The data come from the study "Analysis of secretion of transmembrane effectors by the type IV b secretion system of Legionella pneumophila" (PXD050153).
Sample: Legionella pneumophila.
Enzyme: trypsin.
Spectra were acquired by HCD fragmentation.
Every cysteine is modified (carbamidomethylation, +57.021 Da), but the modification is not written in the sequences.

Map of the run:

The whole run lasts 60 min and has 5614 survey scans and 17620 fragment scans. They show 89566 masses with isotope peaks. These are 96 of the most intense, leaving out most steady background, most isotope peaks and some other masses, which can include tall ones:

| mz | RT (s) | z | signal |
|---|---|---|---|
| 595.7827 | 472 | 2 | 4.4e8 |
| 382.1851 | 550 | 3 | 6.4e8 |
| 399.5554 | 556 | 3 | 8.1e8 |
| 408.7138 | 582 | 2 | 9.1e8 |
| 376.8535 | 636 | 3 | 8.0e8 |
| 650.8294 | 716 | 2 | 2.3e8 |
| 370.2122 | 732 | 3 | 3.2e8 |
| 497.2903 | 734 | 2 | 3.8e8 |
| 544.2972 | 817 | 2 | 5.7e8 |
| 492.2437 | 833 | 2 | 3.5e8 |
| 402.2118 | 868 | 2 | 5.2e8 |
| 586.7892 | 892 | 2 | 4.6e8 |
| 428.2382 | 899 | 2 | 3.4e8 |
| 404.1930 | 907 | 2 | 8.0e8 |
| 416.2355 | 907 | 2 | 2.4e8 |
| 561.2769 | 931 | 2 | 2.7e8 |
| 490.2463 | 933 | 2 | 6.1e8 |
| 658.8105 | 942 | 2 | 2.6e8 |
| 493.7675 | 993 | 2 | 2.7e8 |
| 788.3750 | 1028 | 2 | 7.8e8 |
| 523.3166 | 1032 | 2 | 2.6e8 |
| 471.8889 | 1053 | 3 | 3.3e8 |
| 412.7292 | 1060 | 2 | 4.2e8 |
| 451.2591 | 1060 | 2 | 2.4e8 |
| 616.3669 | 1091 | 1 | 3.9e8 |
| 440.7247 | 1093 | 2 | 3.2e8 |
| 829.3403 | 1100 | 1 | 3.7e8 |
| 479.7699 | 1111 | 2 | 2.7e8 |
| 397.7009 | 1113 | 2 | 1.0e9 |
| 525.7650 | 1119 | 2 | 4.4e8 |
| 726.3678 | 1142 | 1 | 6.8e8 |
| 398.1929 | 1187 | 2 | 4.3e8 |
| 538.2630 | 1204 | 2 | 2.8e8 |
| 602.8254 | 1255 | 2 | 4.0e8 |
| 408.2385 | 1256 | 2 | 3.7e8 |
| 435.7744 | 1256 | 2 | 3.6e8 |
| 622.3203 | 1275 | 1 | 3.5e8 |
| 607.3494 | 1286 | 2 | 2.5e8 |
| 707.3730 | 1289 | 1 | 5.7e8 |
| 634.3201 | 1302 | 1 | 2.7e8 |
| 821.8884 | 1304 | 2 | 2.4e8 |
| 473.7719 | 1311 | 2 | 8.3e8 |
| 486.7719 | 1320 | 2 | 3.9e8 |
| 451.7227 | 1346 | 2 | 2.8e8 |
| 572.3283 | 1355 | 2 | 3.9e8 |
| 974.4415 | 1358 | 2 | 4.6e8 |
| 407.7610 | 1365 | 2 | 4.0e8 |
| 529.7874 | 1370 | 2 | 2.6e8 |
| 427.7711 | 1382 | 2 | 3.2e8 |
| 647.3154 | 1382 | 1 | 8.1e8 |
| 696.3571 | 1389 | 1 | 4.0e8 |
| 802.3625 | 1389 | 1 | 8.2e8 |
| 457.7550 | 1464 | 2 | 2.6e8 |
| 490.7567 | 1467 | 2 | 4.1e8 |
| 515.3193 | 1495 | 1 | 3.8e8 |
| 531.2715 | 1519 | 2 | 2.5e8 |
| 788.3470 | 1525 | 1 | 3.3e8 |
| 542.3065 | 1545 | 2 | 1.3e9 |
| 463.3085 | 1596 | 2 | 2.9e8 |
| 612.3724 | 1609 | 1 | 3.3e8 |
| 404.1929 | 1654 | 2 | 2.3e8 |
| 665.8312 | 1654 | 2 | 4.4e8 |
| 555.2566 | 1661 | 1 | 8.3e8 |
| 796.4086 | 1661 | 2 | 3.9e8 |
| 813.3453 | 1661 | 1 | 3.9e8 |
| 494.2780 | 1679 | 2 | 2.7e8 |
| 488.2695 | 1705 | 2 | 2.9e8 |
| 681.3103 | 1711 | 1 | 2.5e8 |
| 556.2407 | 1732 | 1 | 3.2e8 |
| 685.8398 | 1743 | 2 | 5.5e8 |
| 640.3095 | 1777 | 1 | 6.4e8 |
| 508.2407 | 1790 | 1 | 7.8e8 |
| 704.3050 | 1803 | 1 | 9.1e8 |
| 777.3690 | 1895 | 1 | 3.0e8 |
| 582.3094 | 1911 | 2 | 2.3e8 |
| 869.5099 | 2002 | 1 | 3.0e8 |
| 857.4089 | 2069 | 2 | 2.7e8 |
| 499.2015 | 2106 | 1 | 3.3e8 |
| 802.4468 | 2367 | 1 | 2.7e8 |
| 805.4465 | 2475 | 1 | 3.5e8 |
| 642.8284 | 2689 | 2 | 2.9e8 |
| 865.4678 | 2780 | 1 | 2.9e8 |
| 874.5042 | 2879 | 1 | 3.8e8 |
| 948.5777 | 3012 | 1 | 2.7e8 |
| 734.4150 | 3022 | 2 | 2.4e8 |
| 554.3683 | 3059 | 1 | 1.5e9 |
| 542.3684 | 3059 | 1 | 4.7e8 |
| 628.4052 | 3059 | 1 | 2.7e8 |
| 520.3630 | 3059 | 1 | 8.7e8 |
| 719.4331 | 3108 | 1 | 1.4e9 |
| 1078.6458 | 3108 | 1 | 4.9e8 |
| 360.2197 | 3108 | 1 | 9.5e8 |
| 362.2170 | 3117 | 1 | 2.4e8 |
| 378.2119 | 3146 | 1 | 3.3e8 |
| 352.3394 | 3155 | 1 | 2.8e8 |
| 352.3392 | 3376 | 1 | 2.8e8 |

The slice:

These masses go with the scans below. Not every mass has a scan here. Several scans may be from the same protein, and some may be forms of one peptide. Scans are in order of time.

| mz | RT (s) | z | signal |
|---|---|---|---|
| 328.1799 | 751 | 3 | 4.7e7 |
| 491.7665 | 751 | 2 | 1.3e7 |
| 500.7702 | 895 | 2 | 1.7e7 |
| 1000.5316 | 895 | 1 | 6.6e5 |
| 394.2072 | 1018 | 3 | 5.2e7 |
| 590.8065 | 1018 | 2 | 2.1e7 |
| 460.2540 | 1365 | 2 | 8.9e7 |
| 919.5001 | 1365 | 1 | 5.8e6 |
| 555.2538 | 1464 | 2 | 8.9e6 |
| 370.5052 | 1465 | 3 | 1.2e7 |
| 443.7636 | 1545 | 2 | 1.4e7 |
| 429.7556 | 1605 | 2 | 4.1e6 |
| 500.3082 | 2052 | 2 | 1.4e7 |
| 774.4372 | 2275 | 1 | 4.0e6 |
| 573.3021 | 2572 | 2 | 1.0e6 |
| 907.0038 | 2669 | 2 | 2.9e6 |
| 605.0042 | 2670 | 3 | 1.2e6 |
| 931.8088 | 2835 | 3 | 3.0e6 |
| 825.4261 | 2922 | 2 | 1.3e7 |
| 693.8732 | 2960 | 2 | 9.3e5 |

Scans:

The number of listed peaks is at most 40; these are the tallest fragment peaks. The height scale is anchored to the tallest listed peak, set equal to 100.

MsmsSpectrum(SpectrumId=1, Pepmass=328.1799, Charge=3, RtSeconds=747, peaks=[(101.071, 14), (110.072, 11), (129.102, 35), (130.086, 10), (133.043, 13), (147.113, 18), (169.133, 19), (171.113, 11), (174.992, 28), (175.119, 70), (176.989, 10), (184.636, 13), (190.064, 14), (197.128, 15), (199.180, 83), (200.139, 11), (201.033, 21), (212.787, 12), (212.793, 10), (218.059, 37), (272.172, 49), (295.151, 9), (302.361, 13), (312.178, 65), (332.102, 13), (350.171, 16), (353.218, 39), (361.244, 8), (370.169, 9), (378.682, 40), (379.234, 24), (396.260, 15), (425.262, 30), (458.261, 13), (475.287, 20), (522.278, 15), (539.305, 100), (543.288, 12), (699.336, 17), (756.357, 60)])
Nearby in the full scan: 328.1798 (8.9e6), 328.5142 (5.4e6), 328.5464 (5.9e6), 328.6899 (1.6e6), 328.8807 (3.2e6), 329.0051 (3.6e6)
Peak labels:
175.119: y1
312.178: y2
425.262: y3
539.305: y4
699.336: y5
350.171: y5 2+
756.357: y6
378.682: y6 2+
295.151: y2-NH3
522.278: y4-NH3
370.169: y6-NH3 2+
199.180: a2
171.113: internal IG
190.064: internal GC-CO
218.059: internal GC
332.102: internal GCN
110.072: immonium H
133.043: immonium C(cam)
Putative peptide: LIGCNIHR
Match probability: 99%
Protein: NADH-quinone oxidoreductase (JBJ86_04390, A0AAN5PEI8)

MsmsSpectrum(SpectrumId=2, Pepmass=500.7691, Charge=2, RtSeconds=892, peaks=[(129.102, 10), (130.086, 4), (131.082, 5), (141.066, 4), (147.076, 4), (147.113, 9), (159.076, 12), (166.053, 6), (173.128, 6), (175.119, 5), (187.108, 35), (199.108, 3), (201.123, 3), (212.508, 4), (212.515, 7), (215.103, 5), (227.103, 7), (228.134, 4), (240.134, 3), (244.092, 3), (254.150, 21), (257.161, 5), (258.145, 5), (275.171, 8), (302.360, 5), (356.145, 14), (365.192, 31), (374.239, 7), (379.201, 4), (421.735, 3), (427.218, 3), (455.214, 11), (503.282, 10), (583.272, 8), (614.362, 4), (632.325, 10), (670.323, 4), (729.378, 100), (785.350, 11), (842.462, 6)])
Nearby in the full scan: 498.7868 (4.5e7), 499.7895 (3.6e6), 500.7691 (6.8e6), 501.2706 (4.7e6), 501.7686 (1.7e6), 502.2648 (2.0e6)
Peak labels:
147.113: y1
275.171: y2
374.239: y3
503.282: y4
632.325: y5
729.378: y6
365.192: y6 2+
842.462: y7
421.735: y7 2+
159.076: b2
129.102: y1-H2O
130.086: y1-NH3
257.161: y2-H2O
258.145: y2-NH3
141.066: b2-H2O
254.150: b3-H2O
131.082: a2
173.128: internal SL-CO
199.108: internal PE-CO
201.123: internal SL
227.103: internal PE
228.134: internal VQ
356.145: internal PEE
427.218: internal SLPE
455.214: internal PEEV
583.272: internal PEEVQ
Putative peptide: ASLPEEVQK
Match probability: 99%
Protein: NADH-quinone oxidoreductase (JBJ86_04390, A0AAN5PEI8)

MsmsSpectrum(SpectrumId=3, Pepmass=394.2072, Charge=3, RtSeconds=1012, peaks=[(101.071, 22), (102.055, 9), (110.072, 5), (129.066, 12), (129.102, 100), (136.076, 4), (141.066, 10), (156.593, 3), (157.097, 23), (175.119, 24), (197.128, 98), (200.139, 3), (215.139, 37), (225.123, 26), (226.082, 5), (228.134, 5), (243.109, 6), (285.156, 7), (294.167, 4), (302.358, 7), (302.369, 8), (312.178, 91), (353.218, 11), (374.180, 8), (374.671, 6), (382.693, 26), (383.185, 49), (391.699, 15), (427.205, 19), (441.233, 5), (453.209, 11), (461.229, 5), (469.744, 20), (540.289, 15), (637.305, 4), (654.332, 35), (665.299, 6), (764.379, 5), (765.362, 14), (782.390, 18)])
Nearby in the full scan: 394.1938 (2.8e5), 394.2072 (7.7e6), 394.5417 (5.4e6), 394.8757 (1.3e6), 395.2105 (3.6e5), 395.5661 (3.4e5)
Peak labels:
175.119: y1
312.178: y2
156.593: y2 2+
427.205: y3
540.289: y4
654.332: y5
782.390: y6
391.699: y6 2+
441.233: y7 2+
469.744: y8 2+
294.167: y2-H2O
637.305: y5-NH3
764.379: y6-H2O
765.362: y6-NH3
382.693: y6-H2O 2+
383.185: y6-NH3 2+
461.229: y8-NH3 2+
225.123: b2-H2O
102.055: a1
215.139: a2
129.102: internal GV-CO
157.097: internal GV
200.139: internal VQ-CO
228.134: internal VQ
243.109: internal QN
285.156: internal GVQ
101.071: immonium Q
110.072: immonium H
Putative peptide: ELGVQNLDHR
Match probability: 99%
Protein: NADH-quinone oxidoreductase (JBJ86_04390, A0AAN5PEI8)

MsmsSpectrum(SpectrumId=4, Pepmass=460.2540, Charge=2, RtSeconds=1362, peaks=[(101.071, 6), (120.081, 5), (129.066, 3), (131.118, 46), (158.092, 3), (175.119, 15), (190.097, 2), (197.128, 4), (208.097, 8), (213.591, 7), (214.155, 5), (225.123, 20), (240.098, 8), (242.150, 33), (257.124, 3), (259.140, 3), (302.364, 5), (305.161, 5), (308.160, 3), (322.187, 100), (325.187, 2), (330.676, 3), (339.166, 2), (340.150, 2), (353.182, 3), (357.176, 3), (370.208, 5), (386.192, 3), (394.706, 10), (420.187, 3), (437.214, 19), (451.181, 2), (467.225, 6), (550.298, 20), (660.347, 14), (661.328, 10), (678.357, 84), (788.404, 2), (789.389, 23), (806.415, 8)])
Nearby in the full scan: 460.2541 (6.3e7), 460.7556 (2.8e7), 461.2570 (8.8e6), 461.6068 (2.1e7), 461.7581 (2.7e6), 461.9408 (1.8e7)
Peak labels:
175.119: y1
322.187: y2
437.214: y3
550.298: y4
678.357: y5
806.415: y6
242.150: b2
370.208: b3
158.092: y1-NH3
305.161: y2-NH3
420.187: y3-NH3
660.347: y5-H2O
661.328: y5-NH3
330.676: y5-H2O 2+
788.404: y6-H2O
789.389: y6-NH3
394.706: y6-H2O 2+
225.123: b2-NH3
353.182: b3-NH3
214.155: a2
257.124: internal QQ
357.176: internal QID
101.071: immonium Q
120.081: immonium F
Putative peptide: LQQIDFR
Match probability: 99%
Protein: NADH-quinone oxidoreductase (JBJ86_04390, A0AAN5PEI8)

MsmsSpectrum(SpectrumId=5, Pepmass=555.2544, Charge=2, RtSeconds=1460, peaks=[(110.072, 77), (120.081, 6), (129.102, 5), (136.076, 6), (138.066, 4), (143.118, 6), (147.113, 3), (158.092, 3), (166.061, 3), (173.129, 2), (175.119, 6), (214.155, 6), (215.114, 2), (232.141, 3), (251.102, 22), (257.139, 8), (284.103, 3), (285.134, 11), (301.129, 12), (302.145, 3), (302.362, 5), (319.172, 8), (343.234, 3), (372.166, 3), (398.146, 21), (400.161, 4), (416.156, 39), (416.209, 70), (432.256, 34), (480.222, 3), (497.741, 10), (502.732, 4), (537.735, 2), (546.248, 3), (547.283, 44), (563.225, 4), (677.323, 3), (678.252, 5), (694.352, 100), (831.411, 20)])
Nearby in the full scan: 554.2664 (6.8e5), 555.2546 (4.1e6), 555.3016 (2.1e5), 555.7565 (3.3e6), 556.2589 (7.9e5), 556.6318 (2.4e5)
Peak labels:
175.119: y1
232.141: y2
319.172: y3
432.256: y4
547.283: y5
694.352: y6
831.411: y7
416.209: y7 2+
497.741: y8 2+
416.156: b3
563.225: b4
678.252: b5
158.092: y1-NH3
215.114: y2-NH3
302.145: y3-NH3
677.323: y6-NH3
398.146: b3-H2O
251.102: a2
546.248: precursor-H2O 2+
257.139: internal HF-CO
285.134: internal HF
301.129: internal YH
400.161: internal HFD
110.072: immonium H
120.081: immonium F
136.076: immonium Y
Putative peptide: DYHFDLSGR
Match probability: 99%
Protein: NADH-quinone oxidoreductase (JBJ86_04390, A0AAN5PEI8)

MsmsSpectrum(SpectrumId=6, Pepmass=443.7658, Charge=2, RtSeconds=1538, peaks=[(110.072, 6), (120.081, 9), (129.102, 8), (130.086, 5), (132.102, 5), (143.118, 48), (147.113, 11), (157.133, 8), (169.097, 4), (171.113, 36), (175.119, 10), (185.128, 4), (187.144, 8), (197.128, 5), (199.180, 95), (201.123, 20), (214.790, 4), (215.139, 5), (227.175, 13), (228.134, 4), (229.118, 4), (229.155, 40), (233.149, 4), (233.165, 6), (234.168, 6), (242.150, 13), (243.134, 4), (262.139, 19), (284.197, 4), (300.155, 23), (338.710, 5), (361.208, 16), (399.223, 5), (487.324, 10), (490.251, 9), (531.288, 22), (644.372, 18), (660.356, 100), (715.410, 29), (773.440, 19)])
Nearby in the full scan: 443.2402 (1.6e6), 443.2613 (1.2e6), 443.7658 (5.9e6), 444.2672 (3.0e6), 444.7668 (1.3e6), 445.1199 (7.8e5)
Peak labels:
147.113: y1
262.139: y2
361.208: y3
490.251: y4
660.356: y6
773.440: y7
227.175: b2
284.197: b3
129.102: y1-H2O
130.086: y1-NH3
199.180: a2
143.118: internal IG-CO
171.113: internal IG
201.123: internal EV-CO
215.139: internal LE-CO
229.118: internal EV
243.134: internal LE
300.155: internal GLE
399.223: internal GLEV
Putative peptide: LIGLEVDK
Match probability: 99%
Protein: NADH-quinone oxidoreductase (JBJ86_04390, A0AAN5PEI8)

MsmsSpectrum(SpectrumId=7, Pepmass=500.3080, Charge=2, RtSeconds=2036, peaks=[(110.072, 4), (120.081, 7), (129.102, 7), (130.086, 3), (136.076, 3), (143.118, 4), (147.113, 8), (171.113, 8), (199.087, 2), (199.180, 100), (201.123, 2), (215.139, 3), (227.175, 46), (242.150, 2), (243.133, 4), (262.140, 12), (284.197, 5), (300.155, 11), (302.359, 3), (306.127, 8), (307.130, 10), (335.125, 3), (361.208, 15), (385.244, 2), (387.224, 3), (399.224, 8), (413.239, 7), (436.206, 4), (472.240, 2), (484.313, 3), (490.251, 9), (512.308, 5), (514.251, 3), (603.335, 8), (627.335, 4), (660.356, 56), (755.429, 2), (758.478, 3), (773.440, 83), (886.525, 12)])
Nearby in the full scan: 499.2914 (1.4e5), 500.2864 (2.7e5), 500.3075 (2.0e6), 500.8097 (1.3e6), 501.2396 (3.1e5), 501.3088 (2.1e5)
Compared with scan 6, this peptide measures about 113.08 Da heavier. The peaks in common include scan 6's b2, y1, y2, y3, y4, y6 and y7.
Peak labels:
147.113: y1
262.140: y2
361.208: y3
490.251: y4
603.335: y5
660.356: y6
773.440: y7
387.224: y7 2+
886.525: y8
227.175: b2
129.102: y1-H2O
130.086: y1-NH3
472.240: y4-H2O
755.429: y7-H2O
199.180: a2
143.118: internal IG-CO
171.113: internal IG
215.139: internal LE-CO
243.133: internal LE
284.197: internal LIG
300.155: internal GLE
399.224: internal GLEV
413.239: internal IGLE
Putative peptide: LLIGLEVDK
Match probability: 99%
Protein: NADH-quinone oxidoreductase (JBJ86_04390, A0AAN5PEI8)

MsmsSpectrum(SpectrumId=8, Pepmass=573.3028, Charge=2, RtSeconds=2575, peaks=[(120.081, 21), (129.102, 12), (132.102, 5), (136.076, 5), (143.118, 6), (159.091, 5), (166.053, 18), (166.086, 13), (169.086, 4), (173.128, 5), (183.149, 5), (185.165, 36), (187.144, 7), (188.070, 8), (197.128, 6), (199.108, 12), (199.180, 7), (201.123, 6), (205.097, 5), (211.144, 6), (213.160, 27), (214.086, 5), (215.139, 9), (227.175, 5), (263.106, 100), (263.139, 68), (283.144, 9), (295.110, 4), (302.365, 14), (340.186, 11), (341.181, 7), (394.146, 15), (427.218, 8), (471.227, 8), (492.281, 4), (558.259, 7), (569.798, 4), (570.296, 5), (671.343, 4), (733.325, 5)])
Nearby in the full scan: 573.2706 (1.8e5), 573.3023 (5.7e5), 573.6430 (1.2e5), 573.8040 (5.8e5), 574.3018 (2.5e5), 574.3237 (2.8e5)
Peak labels:
166.053: y1
263.106: y2
394.146: y3
733.325: y6
213.160: b2
199.108: y2-CH4SO
185.165: a2
340.186: internal PLE
427.218: internal SPLE
471.227: internal PLEM
Putative peptide: VIISPLEMPM[Oxidation]
Match probability: 99%
Protein: NADH-quinone oxidoreductase (JBJ86_04390, A0AAN5PEI8)

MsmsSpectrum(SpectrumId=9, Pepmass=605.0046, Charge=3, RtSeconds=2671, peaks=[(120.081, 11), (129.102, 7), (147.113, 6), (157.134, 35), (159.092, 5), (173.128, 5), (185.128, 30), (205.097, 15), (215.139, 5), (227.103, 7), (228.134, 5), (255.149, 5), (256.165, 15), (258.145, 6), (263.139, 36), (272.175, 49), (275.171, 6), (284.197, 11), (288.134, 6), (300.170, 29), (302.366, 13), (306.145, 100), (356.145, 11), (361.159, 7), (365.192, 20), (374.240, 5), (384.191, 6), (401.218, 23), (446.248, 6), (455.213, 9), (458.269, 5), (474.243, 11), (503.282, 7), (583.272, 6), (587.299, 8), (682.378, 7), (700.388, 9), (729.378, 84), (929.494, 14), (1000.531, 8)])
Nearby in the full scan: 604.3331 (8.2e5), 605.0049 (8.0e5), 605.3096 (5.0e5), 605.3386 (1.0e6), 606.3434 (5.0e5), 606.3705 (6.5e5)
Compared with scan 2, this peptide measures about 812.47 Da heavier. Recurring here: scan 2's y1, y2, y3, y4, y6 and y6 2+.
Peak labels:
147.113: y1
275.171: y2
374.240: y3
503.282: y4
729.378: y6
365.192: y6 2+
929.494: y8
1000.531: y9
185.128: b2
256.165: b3
700.388: b7
129.102: y1-H2O
258.145: y2-NH3
682.378: b7-H2O
157.134: a2
356.145: internal PEE
455.213: internal PEEV
583.272: internal PEEVQ
Putative peptide: ALALTTELASLPEEVQK
Match probability: 99%
Protein: NADH-quinone oxidoreductase (JBJ86_04390, A0AAN5PEI8)

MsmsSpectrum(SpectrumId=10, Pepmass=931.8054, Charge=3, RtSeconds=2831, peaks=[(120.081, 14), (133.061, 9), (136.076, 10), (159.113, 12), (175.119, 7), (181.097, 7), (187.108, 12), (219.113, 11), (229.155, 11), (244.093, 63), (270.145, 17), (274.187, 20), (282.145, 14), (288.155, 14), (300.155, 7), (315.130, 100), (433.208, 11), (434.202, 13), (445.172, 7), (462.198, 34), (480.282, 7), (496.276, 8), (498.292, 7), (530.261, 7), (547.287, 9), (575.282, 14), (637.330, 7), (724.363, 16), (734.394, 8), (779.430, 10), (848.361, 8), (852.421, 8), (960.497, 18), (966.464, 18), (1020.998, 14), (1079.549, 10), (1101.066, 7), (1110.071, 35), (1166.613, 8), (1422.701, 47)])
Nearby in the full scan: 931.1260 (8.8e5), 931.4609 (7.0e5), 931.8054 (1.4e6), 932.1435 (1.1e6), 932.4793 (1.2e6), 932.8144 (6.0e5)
Peak labels:
734.394: y6
1422.701: y12
960.497: y17 2+
1110.071: y20 2+
1166.613: y21 2+
244.093: b2
315.130: b3
462.198: b4
575.282: b5
1101.066: y20-H2O 2+
445.172: b4-NH3
434.202: a4
547.287: a5
159.113: internal VS-CO
187.108: internal VS
219.113: internal AF
270.145: internal VST-H2O
282.145: internal PTT-H2O
288.155: internal VST
300.155: internal PTT
496.276: internal PTTPV
498.292: internal PVSTL
120.081: immonium F
136.076: immonium Y
Putative peptide: DQAFLPTTPVSTLPYAEIDHQHSIL
Match probability: 90%
Protein: NADH-quinone oxidoreductase (JBJ86_04390, A0AAN5PEI8)

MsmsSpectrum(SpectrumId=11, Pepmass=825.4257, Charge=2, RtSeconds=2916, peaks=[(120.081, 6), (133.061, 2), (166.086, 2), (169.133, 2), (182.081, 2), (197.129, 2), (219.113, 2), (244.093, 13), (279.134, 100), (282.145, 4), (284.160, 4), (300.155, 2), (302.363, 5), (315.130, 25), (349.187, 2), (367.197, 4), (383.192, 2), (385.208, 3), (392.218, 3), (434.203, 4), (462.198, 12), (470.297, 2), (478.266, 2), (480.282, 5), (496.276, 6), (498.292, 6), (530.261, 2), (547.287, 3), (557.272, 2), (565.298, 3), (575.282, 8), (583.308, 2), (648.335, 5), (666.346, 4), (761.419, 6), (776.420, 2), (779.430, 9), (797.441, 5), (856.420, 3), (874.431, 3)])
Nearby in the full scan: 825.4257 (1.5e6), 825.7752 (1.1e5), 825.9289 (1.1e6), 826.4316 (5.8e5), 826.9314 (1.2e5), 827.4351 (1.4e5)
Relative to scan 10, the neutral mass is about 1143.56 Da lighter. Recurring here: scan 10's b2, b3, b4 and b5.
Peak labels:
182.081: y1
279.134: y2
392.218: y3
776.420: y7
244.093: b2
315.130: b3
462.198: b4
575.282: b5
874.431: b8
557.272: b5-H2O
856.420: b8-H2O
434.203: a4
547.287: a5
169.133: internal PV-CO
197.129: internal PV
219.113: internal AF
282.145: internal PTT-H2O
284.160: internal PVS
300.155: internal PTT
385.208: internal TPVS
496.276: internal PTTPV
498.292: internal PVSTL
583.308: internal PTTPVS
120.081: immonium F
Putative peptide: DQAFLPTTPVSTLPY
Match probability: 99%
Protein: NADH-quinone oxidoreductase (JBJ86_04390, A0AAN5PEI8)

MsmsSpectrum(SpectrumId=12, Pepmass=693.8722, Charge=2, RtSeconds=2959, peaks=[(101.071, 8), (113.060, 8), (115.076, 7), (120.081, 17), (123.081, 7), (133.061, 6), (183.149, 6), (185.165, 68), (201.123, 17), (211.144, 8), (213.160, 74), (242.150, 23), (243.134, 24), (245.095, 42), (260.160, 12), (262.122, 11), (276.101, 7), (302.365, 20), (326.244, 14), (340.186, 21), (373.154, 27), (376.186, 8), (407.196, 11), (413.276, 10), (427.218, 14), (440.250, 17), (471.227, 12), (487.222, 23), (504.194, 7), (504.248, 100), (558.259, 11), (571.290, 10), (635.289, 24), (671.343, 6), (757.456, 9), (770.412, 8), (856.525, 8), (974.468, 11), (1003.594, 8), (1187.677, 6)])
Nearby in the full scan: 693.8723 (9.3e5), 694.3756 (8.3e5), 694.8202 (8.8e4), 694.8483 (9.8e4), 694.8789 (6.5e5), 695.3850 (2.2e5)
Compared with scan 8, this peptide measures about 241.14 Da heavier. The peaks in common include that scan's b2. Shifted by that mass: that scan's y1 to 407.196 (y3 here), y2 to 504.248 (y4 here), y3 to 635.289 (y5 here), y6 to 974.468 (y8 here).
Peak labels:
260.160: y2
407.196: y3
504.248: y4
635.289: y5
974.468: y8
213.160: b2
326.244: b3
413.276: b4
242.150: y2-H2O
243.134: y2-NH3
440.250: y4-CH4SO
487.222: y4-NH3
571.290: y5-CH4SO
185.165: a2
183.149: internal PL-CO
201.123: internal IS
211.144: internal PL
245.095: internal PM[Oxidation]
276.101: internal M[Oxidation]Q
340.186: internal PLE
373.154: internal PM[Oxidation]Q
427.218: internal SPLE
471.227: internal PLEM
504.194: internal MPM[Oxidation]Q
101.071: immonium Q
Putative peptide: VIISPLEMPM[Oxidation]QL
Match probability: 99%
Protein: NADH-quinone oxidoreductase (JBJ86_04390, A0AAN5PEI8)

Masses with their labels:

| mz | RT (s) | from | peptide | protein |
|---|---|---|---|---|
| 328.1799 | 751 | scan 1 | LIGCNIHR | NADH-quinone oxidoreductase (A0AAN5PEI8) |
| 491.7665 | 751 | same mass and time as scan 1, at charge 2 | LIGCNIHR | NADH-quinone oxidoreductase (A0AAN5PEI8) |
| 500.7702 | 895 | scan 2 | ASLPEEVQK | NADH-quinone oxidoreductase (A0AAN5PEI8) |
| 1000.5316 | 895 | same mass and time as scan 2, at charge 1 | ASLPEEVQK | NADH-quinone oxidoreductase (A0AAN5PEI8) |
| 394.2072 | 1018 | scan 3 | ELGVQNLDHR | NADH-quinone oxidoreductase (A0AAN5PEI8) |
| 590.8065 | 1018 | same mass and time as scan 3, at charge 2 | ELGVQNLDHR | NADH-quinone oxidoreductase (A0AAN5PEI8) |
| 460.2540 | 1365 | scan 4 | LQQIDFR | NADH-quinone oxidoreductase (A0AAN5PEI8) |
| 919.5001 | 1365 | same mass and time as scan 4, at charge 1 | LQQIDFR | NADH-quinone oxidoreductase (A0AAN5PEI8) |
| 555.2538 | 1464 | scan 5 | DYHFDLSGR | NADH-quinone oxidoreductase (A0AAN5PEI8) |
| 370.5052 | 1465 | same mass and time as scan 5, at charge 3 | DYHFDLSGR | NADH-quinone oxidoreductase (A0AAN5PEI8) |
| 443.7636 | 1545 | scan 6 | LIGLEVDK | NADH-quinone oxidoreductase (A0AAN5PEI8) |
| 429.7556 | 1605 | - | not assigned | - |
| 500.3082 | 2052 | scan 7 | LLIGLEVDK | NADH-quinone oxidoreductase (A0AAN5PEI8) |
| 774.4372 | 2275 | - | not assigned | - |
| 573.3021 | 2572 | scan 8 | VIISPLEMPM[Oxidation] | NADH-quinone oxidoreductase (A0AAN5PEI8) |
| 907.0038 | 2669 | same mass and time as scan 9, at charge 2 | ALALTTELASLPEEVQK | NADH-quinone oxidoreductase (A0AAN5PEI8) |
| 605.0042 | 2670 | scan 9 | ALALTTELASLPEEVQK | NADH-quinone oxidoreductase (A0AAN5PEI8) |
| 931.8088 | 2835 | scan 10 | DQAFLPTTPVSTLPYAEIDHQHSIL | NADH-quinone oxidoreductase (A0AAN5PEI8) |
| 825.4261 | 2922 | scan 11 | DQAFLPTTPVSTLPY | NADH-quinone oxidoreductase (A0AAN5PEI8) |
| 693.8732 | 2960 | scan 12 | VIISPLEMPM[Oxidation]QL | NADH-quinone oxidoreductase (A0AAN5PEI8) |

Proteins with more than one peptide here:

- Scans 1, 2, 3, 4, 5, 6, 7, 8, 9, 10, 11 and 12: 12 peptides of NADH-quinone oxidoreductase (JBJ86_04390, A0AAN5PEI8). These scans cover residues 334-383, 411-431 and 435-460 of its 783 residues.